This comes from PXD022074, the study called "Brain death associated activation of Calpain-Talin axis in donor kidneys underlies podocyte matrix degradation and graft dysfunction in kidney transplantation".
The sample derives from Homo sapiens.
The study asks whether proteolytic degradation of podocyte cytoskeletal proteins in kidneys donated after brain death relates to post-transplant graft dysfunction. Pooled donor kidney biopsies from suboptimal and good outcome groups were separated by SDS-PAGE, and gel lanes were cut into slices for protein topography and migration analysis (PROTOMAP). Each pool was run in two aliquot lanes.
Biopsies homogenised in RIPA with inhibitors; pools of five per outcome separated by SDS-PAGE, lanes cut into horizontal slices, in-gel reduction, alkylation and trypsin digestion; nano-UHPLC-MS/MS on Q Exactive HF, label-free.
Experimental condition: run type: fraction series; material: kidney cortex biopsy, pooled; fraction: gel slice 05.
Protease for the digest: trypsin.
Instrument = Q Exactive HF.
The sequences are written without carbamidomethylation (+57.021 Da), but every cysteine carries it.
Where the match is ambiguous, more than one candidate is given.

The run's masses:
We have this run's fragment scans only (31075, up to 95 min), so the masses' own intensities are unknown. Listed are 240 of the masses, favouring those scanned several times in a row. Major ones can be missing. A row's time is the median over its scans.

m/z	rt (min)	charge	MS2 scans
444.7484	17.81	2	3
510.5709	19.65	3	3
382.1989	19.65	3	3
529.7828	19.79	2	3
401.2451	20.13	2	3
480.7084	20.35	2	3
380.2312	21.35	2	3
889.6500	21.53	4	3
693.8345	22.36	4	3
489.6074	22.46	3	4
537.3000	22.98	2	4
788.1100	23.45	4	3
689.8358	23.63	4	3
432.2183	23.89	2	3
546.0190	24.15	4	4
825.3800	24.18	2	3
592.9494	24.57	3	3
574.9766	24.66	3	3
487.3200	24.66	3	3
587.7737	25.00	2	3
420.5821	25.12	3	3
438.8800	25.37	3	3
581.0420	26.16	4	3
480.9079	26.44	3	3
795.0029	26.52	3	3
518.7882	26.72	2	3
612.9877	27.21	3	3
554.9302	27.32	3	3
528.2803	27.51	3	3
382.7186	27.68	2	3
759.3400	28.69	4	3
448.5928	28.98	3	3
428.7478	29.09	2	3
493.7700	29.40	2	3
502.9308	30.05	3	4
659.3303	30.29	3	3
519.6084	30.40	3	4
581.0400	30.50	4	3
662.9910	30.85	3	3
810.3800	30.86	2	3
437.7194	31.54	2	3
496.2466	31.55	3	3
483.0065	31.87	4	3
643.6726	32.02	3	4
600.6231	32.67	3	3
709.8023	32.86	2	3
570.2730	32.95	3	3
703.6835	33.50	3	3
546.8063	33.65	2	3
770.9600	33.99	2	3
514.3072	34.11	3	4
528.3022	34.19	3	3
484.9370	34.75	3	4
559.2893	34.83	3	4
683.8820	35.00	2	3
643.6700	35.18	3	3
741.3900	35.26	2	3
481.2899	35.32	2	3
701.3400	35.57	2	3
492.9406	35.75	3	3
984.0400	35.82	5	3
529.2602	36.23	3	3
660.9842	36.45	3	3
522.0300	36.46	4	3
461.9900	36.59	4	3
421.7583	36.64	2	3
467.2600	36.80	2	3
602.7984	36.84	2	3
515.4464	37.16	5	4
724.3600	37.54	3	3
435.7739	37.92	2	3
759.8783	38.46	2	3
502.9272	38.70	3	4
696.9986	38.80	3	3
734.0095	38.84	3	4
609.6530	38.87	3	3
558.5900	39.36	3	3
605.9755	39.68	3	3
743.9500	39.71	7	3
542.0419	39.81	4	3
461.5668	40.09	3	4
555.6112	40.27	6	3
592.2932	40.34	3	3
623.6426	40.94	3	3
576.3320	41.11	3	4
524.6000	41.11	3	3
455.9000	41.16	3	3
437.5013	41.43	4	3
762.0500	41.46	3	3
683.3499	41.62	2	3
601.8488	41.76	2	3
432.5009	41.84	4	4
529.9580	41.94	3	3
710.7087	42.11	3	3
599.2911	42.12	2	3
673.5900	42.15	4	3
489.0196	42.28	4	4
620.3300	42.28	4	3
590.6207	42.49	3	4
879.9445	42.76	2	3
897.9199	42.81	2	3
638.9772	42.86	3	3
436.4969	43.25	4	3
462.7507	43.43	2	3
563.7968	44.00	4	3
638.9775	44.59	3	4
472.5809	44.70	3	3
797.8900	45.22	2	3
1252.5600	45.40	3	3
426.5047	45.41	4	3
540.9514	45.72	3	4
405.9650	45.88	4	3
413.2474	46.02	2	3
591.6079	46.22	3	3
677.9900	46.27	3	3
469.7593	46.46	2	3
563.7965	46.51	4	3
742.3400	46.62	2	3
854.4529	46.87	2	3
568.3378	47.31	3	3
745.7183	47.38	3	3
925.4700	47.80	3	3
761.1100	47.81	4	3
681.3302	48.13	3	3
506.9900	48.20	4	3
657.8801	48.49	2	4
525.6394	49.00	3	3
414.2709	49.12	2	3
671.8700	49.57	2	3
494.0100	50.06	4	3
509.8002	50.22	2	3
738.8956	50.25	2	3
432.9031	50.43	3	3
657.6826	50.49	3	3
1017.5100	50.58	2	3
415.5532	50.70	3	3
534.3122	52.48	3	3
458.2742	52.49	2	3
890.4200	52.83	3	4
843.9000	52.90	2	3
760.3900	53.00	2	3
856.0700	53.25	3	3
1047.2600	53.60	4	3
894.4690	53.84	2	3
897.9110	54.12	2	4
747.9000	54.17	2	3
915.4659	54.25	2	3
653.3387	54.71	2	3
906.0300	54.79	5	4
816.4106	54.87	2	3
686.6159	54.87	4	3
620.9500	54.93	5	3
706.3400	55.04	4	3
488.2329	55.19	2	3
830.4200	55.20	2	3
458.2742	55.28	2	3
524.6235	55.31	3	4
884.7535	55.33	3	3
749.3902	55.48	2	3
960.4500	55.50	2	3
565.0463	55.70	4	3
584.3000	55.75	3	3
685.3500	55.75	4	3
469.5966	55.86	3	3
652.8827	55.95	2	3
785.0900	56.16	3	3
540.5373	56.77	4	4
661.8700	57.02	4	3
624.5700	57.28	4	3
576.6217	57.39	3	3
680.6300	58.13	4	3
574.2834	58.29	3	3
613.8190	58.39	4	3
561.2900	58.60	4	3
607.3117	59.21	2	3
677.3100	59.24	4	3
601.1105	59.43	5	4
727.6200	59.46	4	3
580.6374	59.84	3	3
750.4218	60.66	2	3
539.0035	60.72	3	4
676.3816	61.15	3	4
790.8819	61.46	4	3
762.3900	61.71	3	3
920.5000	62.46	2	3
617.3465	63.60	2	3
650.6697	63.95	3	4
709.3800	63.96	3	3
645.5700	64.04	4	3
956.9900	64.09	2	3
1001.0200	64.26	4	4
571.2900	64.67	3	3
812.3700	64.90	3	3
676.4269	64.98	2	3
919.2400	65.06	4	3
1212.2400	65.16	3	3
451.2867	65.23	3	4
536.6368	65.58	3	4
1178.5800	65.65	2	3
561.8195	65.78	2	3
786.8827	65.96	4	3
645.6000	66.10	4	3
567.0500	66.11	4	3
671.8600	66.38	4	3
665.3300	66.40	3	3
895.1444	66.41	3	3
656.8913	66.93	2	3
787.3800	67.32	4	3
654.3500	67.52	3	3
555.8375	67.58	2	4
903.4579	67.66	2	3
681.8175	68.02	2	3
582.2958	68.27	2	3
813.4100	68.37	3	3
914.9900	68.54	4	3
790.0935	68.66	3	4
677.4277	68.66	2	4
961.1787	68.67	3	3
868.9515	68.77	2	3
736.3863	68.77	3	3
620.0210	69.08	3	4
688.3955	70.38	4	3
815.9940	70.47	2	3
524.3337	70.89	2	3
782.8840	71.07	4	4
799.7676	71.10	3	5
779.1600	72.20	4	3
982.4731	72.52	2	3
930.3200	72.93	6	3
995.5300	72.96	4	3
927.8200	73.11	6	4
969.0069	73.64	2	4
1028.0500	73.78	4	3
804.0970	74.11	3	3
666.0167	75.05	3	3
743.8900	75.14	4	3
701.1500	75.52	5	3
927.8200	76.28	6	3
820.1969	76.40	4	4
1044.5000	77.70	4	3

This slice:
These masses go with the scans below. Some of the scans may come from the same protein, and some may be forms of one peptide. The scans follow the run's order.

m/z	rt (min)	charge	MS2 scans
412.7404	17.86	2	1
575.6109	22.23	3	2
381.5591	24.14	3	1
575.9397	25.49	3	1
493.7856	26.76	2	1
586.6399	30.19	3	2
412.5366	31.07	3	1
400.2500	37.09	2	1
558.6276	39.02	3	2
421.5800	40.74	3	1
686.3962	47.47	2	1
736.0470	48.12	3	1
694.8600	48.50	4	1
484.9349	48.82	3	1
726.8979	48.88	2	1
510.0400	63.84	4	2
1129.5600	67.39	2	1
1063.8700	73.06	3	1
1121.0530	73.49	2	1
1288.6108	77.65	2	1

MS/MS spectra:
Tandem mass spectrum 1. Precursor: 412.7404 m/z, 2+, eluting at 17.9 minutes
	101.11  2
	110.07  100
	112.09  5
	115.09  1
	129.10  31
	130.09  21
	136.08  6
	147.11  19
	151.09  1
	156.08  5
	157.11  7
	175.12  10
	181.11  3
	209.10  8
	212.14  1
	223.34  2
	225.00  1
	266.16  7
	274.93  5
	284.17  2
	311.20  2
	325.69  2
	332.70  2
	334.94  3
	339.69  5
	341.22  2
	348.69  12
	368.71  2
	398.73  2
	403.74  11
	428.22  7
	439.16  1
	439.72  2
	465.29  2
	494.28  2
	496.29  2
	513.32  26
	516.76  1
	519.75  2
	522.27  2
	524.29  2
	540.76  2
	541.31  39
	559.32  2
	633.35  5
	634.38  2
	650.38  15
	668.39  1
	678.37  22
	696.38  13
Peak labels: 147.11 y1+, 284.17 y2+, 428.22 b4+, 541.31 b5+, 678.37 b6+, 339.69 b6++, 129.10 y1-H2O+, 130.09 y1-NH3+, 266.16 y2-H2O+, 325.69 y6-H2O++, 524.29 b5-NH3+, 513.32 a5+, 650.38 a6+, 403.74 parent-H2O++, 522.27 internal PSSLH, 101.11 imm K, 110.07 imm H, 112.09 imm R-NH3
First choice: RPSSLHK (fairly confident)

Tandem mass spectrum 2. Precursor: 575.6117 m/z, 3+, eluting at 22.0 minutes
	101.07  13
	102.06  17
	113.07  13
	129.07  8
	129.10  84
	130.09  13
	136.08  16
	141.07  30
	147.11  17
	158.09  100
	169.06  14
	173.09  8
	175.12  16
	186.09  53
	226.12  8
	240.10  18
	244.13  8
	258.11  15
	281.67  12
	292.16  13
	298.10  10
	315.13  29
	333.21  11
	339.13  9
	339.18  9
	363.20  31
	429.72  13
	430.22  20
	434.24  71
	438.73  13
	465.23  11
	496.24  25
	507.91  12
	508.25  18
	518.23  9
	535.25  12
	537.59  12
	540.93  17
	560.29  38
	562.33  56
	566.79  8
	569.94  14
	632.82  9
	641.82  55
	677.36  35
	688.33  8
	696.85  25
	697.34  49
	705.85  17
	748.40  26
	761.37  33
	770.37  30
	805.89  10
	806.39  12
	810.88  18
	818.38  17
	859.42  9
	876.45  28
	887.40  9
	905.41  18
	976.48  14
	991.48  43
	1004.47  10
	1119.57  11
Peak labels: 175.12 y1+, 363.20 y3+, 434.24 y4+, 562.33 y5+, 281.67 y5++, 677.36 y6+, 339.18 y6++, 748.40 y7+, 876.45 y8+, 438.73 y8++, 991.48 y9+, 496.24 y9++, 1119.57 y10+, 560.29 y10++, 641.82 y11++, 705.85 y12++, 770.37 y13++, 805.89 y14++, 537.59 y14+++, 186.09 b2+, 315.13 b3+, 859.42 y8-NH3+, 429.72 y8-H2O++, 430.22 y8-NH3++, 632.82 y11-H2O++, 696.85 y12-H2O++, 697.34 y12-NH3++, 761.37 y13-H2O++, 169.06 b2-NH3+, 298.10 b3-NH3+, 158.09 a2+, 569.94 parent-NH3+++, 240.10 internal EQ-H2O, 244.13 internal KD, 258.11 internal EQ, 292.16 internal YK, 535.25 internal QYKD, 101.07 imm Q, 102.06 imm E, 136.08 imm Y, 806.39 y14++ 13C
First choice: NAEQYKDQADKASTR (confident)

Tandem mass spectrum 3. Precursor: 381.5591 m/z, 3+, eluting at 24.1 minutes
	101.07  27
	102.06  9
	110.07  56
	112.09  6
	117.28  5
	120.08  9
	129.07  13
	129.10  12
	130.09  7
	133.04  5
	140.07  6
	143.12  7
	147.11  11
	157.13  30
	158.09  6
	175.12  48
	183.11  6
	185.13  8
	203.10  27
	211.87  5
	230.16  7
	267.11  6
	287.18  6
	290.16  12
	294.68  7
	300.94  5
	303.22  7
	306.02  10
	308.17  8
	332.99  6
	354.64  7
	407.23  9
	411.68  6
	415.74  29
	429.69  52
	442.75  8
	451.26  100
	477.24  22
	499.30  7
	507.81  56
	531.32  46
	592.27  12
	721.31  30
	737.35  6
Peak labels: 175.12 y1+, 230.16 y3++, 294.68 y4++, 415.74 y6++, 451.26 y7++, 507.81 y8++, 129.07 b2+, 158.09 y1-NH3+, 407.23 y6-NH3++, 442.75 y7-NH3++, 499.30 y8-NH3++, 101.07 a2+, 157.13 internal AL-CO, 185.13 internal AL, 102.06 imm E, 112.09 imm R-NH3
First choice: GALALEEKRR (fairly confident)

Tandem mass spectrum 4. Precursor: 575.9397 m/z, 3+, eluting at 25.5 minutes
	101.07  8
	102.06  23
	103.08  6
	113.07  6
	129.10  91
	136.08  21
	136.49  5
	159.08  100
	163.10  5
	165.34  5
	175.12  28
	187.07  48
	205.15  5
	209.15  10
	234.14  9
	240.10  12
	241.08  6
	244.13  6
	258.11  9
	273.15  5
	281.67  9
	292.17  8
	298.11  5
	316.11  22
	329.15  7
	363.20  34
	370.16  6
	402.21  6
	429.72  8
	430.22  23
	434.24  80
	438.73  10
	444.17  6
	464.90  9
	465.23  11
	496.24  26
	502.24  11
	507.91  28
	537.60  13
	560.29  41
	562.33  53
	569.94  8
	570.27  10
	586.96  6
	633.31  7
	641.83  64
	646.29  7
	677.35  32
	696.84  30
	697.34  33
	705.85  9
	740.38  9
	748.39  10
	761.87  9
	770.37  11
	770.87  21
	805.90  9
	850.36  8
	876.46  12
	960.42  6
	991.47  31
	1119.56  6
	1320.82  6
Relative to scan 2, this peptide measures about 0.98 Da heavier. The peaks in common include that scan's y9++, y10+, y10++, y11++, y12++, y13++, y14++ and y14+++. Moved by the same mass: scan 2's b2+ to 187.07, b3+ to 316.11.
Peak labels: 175.12 y1+, 363.20 y3+, 434.24 y4+, 562.33 y5+, 281.67 y5++, 677.35 y6+, 748.39 y7+, 876.46 y8+, 438.73 y8++, 991.47 y9+, 496.24 y9++, 1119.56 y10+, 560.29 y10++, 641.83 y11++, 705.85 y12++, 770.37 y13++, 805.90 y14++, 537.60 y14+++, 187.07 b2+, 316.11 b3+, 444.17 b4+, 850.36 b7+, 273.15 y5-NH3++, 429.72 y8-H2O++, 430.22 y8-NH3++, 633.31 y11-NH3++, 696.84 y12-H2O++, 697.34 y12-NH3++, 761.87 y13-NH3++, 298.11 b3-H2O+, 960.42 b8-H2O+, 159.08 a2+, 569.94 parent-H2O+++, 570.27 parent-NH3+++, 240.10 internal EQ-H2O, 244.13 internal KD, 258.11 internal EQ, 292.17 internal YK, 101.07 imm Q, 102.06 imm E, 136.08 imm Y
First choice: N[Deamidated]AEQYKDQADKASTR (confident)

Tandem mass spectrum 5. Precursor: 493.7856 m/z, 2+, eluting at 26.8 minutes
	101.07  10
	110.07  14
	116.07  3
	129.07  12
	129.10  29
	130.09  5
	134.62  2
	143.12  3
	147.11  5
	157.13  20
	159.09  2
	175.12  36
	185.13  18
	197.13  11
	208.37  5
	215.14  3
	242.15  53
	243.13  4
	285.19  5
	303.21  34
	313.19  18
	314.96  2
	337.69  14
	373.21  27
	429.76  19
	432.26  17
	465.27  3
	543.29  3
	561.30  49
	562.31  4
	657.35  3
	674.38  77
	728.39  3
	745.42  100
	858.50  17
Against scan 3, this peptide measures about 156.10 Da lighter. The peaks in common include that scan's b2+ and y1+. Moved by the same mass, divided by the ion's charge: scan 3's y6++ to 337.69 (y5++ here), y7++ to 373.21 (y6++ here), y8++ to 429.76 (y7++ here).
Peak labels: 175.12 y1+, 303.21 y2+, 432.26 y3+, 561.30 y4+, 674.38 y5+, 337.69 y5++, 745.42 y6+, 373.21 y6++, 858.50 y7+, 429.76 y7++, 465.27 y8++, 129.07 b2+, 242.15 b3+, 313.19 b4+, 543.29 y4-H2O+, 657.35 y5-NH3+, 728.39 y6-NH3+, 101.07 a2+, 285.19 a4+, 157.13 internal AL-CO, 185.13 internal AL, 215.14 internal LE-CO, 243.13 internal LE
First choice: GALALEEKR (confident)

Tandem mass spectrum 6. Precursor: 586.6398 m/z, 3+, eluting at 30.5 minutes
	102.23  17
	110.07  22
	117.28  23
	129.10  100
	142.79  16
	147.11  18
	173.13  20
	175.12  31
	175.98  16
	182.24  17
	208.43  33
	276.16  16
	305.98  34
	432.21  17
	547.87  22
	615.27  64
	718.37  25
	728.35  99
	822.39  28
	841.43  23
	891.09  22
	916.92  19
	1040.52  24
Peak labels: 147.11 y1+, 276.16 y2+, 718.37 y6+, 615.27 b5+, 728.35 b6+, 841.43 b7+, 1040.52 b9+, 129.10 y1-H2O+
First choice: [Acetyl]-ASREEILAQAKENEK (doubtful)

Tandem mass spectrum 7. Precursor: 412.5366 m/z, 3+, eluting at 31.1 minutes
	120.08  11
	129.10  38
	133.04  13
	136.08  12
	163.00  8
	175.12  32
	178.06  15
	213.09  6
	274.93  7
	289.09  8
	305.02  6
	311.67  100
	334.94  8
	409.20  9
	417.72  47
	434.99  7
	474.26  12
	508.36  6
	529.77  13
Peak labels: 175.12 y1+, 311.67 y5++, 417.72 y7++, 474.26 y8++, 289.09 b2+, 409.20 y7-NH3++, 529.77 y9-NH3++, 133.04 a1+, 213.09 internal PD, 120.08 imm F
First choice: CQLPDGSFRR (fairly confident)

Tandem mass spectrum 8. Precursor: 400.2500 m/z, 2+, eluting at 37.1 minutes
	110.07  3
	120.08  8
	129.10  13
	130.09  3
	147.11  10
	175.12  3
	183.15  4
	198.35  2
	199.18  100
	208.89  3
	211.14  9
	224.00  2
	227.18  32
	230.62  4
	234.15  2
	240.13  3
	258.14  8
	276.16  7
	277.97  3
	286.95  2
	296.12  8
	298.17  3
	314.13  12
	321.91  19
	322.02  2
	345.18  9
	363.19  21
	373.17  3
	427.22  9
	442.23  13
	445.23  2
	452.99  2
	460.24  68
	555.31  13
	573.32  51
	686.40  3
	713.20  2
Peak labels: 147.11 y1+, 276.16 y2+, 363.19 y3+, 460.24 y4+, 230.62 y4++, 573.32 y5+, 686.40 y6+, 227.18 b2+, 129.10 y1-H2O+, 130.09 y1-NH3+, 258.14 y2-H2O+, 345.18 y3-H2O+, 442.23 y4-H2O+, 555.31 y5-H2O+, 199.18 a2+, 183.15 internal LP-CO, 211.14 internal LP, 296.12 internal PSE-H2O, 314.13 internal PSE, 427.22 internal LPSE
First choice: LILPSEK (tentative) / ILLPSEK (tentative)
Mass alone cannot separate the I and L versions.

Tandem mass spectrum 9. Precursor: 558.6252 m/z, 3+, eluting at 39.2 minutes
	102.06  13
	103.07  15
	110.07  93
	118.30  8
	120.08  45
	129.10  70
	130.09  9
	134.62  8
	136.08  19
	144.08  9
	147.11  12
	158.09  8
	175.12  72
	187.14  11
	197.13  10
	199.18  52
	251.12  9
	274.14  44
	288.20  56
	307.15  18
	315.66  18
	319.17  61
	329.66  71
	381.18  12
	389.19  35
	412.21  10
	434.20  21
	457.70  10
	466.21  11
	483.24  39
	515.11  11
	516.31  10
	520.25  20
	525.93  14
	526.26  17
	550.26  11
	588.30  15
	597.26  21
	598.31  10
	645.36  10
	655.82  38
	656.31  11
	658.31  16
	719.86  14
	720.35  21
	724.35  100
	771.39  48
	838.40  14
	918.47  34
Peak labels: 175.12 y1+, 319.17 y3+, 434.20 y4+, 597.26 y5+, 520.25 y9++, 598.31 y10++, 655.82 y11++, 724.35 y12++, 483.24 y12+++, 158.09 y1-NH3+, 199.18 a2+, 102.06 imm E, 110.07 imm H, 136.08 imm Y
First choice: LIHDRELSLYDGSR (confident)

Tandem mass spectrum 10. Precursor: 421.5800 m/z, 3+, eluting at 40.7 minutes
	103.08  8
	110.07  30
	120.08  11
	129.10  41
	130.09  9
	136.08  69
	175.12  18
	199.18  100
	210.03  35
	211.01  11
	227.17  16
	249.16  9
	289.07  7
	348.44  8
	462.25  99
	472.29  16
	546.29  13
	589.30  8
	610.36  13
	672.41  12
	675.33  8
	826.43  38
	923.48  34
Peak labels: 610.36 y5+, 826.43 y7+, 923.48 y8+, 462.25 y8++, 227.17 b2+, 129.10 y1-H2O+, 130.09 y1-NH3+, 199.18 a2+, 589.30 internal PSEKF, 120.08 imm F
First choice: LILPSEKFTSK (fairly confident)

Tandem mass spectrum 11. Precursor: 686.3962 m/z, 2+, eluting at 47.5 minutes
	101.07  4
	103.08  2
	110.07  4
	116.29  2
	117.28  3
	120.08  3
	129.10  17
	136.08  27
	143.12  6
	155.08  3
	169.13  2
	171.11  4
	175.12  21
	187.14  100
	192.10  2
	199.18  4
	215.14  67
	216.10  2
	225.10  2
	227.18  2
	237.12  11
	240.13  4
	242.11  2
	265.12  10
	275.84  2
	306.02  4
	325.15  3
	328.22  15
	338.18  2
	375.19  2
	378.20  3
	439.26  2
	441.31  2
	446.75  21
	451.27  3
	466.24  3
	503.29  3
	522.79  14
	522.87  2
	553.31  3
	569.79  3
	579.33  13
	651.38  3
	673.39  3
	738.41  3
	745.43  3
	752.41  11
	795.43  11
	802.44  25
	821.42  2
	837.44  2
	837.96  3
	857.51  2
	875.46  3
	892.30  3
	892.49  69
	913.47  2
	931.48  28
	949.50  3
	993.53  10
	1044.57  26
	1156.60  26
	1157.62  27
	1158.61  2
Peak labels: 175.12 y1+, 503.29 y4+, 745.43 y6+, 802.44 y7+, 931.48 y8+, 466.24 y8++, 1044.57 y9+, 522.79 y9++, 579.33 y10++, 215.14 b2+, 328.22 b3+, 913.47 y8-H2O+, 187.14 a2+, 143.12 internal GL-CO, 171.11 internal GL, 199.18 internal LI-CO, 227.18 internal LI
First choice: TLILEGLEKAER (confident)
Apparently also in the isolation window: TIYTPGSTVLYR/2 at m/z 685.87, with 338.18 y2+, 378.20 b3+, 451.27 y3+, 651.38 y5+, 738.41 y6+, 795.43 y7+, 892.49 y8+, 993.53 y9+, 1156.60 y10+

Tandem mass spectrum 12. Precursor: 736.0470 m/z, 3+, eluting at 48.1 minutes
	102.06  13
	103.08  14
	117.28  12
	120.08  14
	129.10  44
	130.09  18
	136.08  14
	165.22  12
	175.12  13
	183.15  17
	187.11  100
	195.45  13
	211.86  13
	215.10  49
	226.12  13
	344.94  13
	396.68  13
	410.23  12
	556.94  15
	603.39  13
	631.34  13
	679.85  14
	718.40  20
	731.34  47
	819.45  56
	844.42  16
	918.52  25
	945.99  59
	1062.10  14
Peak labels: 718.40 y6+, 819.45 y7+, 410.23 y7++, 918.52 y8+, 945.99 y17++, 215.10 b2+, 129.10 y1-H2O+, 130.09 y1-NH3+, 187.11 a2+, 102.06 imm E, 136.08 imm Y
First choice: DVTPPQTSGYIEVTDLQSKK (fairly confident)

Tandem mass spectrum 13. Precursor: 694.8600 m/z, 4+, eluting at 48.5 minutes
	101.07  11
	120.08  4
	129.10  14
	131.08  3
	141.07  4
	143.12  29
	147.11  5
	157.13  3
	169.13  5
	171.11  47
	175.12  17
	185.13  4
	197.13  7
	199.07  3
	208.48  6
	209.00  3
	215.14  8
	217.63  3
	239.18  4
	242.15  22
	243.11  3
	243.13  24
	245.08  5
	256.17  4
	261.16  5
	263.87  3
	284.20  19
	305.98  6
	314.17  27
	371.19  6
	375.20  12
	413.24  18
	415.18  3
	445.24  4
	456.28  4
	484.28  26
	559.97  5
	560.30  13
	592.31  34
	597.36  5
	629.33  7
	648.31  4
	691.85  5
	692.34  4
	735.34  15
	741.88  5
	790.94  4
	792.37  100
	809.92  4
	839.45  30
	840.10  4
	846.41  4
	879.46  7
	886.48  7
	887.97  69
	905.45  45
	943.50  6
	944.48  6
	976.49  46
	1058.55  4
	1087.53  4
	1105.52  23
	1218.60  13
Peak labels: 147.11 y1+, 261.16 y2+, 131.08 y2++, 375.20 y3+, 648.31 y5+, 735.34 y6+, 792.37 y7+, 905.45 y8+, 976.49 y9+, 171.11 b2+, 413.24 b4+, 597.36 b6+, 129.10 y1-H2O+, 143.12 a2+, 157.13 internal IA-CO, 185.13 internal IA, 215.14 internal LE-CO, 242.15 internal ALG, 243.13 internal LE, 284.20 internal AVL, 314.17 internal LEA, 371.19 internal EALG, 120.08 imm F
First choice: GLELIASENFASRAVLEALGSCLNNK (confident)

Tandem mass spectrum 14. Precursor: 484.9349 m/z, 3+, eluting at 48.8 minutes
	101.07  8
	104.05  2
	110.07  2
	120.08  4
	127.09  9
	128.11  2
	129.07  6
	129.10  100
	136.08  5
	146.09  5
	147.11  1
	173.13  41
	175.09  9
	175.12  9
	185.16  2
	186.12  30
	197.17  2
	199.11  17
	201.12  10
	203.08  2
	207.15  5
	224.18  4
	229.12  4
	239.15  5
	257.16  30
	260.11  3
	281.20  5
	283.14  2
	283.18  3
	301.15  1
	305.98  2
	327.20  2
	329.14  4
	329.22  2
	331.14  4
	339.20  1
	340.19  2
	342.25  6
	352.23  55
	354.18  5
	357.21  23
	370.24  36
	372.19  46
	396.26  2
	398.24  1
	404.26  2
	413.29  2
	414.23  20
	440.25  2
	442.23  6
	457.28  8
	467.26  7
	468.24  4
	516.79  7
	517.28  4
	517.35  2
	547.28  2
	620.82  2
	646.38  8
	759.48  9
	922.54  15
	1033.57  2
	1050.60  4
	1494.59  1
Peak labels: 175.12 y1+, 404.26 y3+, 517.35 y4+, 646.38 y5+, 759.48 y6+, 922.54 y7+, 1050.60 y8+, 201.12 b2+, 1033.57 y8-NH3+, 516.79 y8-H2O++, 517.28 y8-NH3++, 173.13 a2+, 101.07 imm Q, 104.05 imm M, 136.08 imm Y
First choice: SIAMQYLELTKR (confident)

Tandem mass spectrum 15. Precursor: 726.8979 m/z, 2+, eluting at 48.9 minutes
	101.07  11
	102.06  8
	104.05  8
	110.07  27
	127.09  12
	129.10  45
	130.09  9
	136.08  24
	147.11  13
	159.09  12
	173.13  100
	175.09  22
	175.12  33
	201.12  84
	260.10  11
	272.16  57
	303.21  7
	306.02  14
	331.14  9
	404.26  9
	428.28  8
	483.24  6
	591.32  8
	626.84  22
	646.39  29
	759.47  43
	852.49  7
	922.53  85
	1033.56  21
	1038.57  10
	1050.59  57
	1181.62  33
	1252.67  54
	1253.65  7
The same neutral mass as scan 14, at another charge and at about the same time. Recurring here: that scan's b2+, y1+, y3+, y5+, y6+, y7+ and y8+.
Peak labels: 175.12 y1+, 303.21 y2+, 404.26 y3+, 646.39 y5+, 759.47 y6+, 922.53 y7+, 1050.59 y8+, 591.32 y9++, 1252.67 y10+, 626.84 y10++, 201.12 b2+, 272.16 b3+, 1033.56 y8-NH3+, 173.13 a2+, 260.10 internal MQ, 331.14 internal AMQ, 101.07 imm Q, 102.06 imm E, 104.05 imm M, 136.08 imm Y
First choice: SIAMQYLELTKR (confident)

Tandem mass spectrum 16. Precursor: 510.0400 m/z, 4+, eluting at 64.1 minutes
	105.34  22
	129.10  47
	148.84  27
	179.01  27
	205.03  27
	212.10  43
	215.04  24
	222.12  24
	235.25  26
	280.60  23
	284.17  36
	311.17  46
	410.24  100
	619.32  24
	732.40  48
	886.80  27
Peak labels: 284.17 y2+, 619.32 y5+, 732.40 y6+, 311.17 b3+, 410.24 b4+, 129.10 y1-H2O+, 212.10 internal PN
First choice: VPNVPQEALDKLLSFTHK at M+1 (fairly confident)

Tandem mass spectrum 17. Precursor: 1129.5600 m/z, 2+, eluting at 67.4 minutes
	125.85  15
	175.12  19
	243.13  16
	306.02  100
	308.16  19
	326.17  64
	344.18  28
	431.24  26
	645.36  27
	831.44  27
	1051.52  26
Peak labels: 175.12 y1+, 431.24 y4+, 645.36 y6+, 831.44 y7+, 1051.52 y9+, 243.13 b2+, 344.18 b3+, 326.17 b3-H2O+
First choice: ELTLPEQTFM[Oxidation]GYWTIGQAR at M+1 (leaning) / ELTLP[Oxidation]EQTFMGYWTIGQAR at M+1 (doubtful)
Localization is not certain.

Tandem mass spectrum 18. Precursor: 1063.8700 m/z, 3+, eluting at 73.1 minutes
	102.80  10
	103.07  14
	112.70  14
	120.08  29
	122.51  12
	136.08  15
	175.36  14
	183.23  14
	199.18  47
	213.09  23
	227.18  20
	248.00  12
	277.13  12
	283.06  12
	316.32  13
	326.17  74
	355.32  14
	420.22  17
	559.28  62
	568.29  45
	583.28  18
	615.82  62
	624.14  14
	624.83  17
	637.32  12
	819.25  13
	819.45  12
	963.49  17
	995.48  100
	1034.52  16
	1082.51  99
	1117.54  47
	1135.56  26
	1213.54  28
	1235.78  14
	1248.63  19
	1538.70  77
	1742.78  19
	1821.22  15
Peak labels: 420.22 y3+, 583.28 y4+, 995.48 y8+, 1082.51 y9+, 1213.54 y10+, 1538.70 y13+, 1742.78 y15+, 227.18 b2+, 963.49 b8+, 1034.52 b9+, 1135.56 b10+, 568.29 b10++, 1248.63 b11+, 624.83 b11++, 1117.54 b10-H2O+, 559.28 b10-H2O++, 615.82 b11-H2O++, 199.18 a2+, 213.09 internal PD, 326.17 internal PDL, 120.08 imm F, 136.08 imm Y
First choice: ILSDEKNYATIVVGFPDLMSPSEVYSWK at M+1 (fairly confident)

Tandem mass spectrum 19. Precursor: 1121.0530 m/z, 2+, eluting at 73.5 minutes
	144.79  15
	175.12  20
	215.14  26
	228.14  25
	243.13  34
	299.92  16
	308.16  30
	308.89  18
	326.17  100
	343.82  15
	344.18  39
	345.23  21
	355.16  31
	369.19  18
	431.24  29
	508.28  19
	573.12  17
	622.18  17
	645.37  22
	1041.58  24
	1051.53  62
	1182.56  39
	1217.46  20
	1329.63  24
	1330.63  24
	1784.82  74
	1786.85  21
Peak labels: 175.12 y1+, 431.24 y4+, 645.37 y6+, 1051.53 y9+, 1182.56 y10+, 1329.63 y11+, 1784.82 y15+, 243.13 b2+, 344.18 b3+, 326.17 b3-H2O+, 215.14 a2+, 355.16 internal PEQ, 1330.63 y11+ 13C
First choice: ELTLPEQTFMGYWTIGQAR (confident)

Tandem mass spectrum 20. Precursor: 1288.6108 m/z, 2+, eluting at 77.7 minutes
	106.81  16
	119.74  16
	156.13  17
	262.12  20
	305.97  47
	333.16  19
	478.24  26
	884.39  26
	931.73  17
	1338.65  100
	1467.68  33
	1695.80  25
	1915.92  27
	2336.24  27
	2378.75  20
Peak labels: 478.24 y4+, 884.39 y7+, 1338.65 y11+, 1467.68 y12+, 262.12 b2+, 333.16 b3+
First choice: NFADTLGYNIEPIMLYQDMTAR (fairly confident)

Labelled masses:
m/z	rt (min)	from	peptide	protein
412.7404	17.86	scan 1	RPSSLHK	VWA8
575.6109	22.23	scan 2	NAEQYKDQADKASTR	MYH9
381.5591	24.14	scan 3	GALALEEKRR	MYH9
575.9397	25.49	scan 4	N[Deamidated]AEQYKDQADKASTR	MYH9
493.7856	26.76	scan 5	GALALEEKR	MYH9
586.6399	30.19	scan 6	[Acetyl]-ASREEILAQAKENEK (only a guess)	MYH9, if the peptide is right
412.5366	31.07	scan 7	CQLPDGSFRR	SNRNP200
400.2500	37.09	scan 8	LILPSEK (I or L uncertain)	VWA8 (or a close relative)
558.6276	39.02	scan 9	LIHDRELSLYDGSR	VWA8
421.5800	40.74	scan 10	LILPSEKFTSK	VWA8
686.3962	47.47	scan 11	TLILEGLEKAER	VWA8
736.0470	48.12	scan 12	DVTPPQTSGYIEVTDLQSKK	VWA8
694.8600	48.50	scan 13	GLELIASENFASRAVLEALGSCLNNK	SHMT1
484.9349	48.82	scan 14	SIAMQYLELTKR	VWA8
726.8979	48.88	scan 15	SIAMQYLELTKR	VWA8
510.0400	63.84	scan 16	VPNVPQEALDKLLSFTHK at M+1	VWA8
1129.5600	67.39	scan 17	ELTLPEQTFM[Oxidation]GYWTIGQAR at M+1 (site uncertain)	VWA8
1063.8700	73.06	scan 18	ILSDEKNYATIVVGFPDLMSPSEVYSWK at M+1	VWA8
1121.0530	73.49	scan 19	ELTLPEQTFMGYWTIGQAR	VWA8
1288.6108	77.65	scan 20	NFADTLGYNIEPIMLYQDMTAR	VWA8

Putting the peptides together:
- Scans 1, 8, 9, 10, 11, 12, 14, 15, 16, 17, 18, 19 and 20: 11 peptides of von Willebrand factor A domain-containing protein 8 (VWA8, A3KMH1). These scans cover residues 118-129, 172-183, 459-480, 530-543, 624-641, 1039-1057, 1205-1215, 1359-1393 and 1443-1462 of its 1905 residues. 1 of the peptides could also come from a close relative.
- Scans 2, 3, 4 and 5: 3 peptides of Myosin-9 (MYH9, P35579). These scans cover residues 1717-1726 and 1857-1871 of its 1960 residues. Scan 6 may belong here too.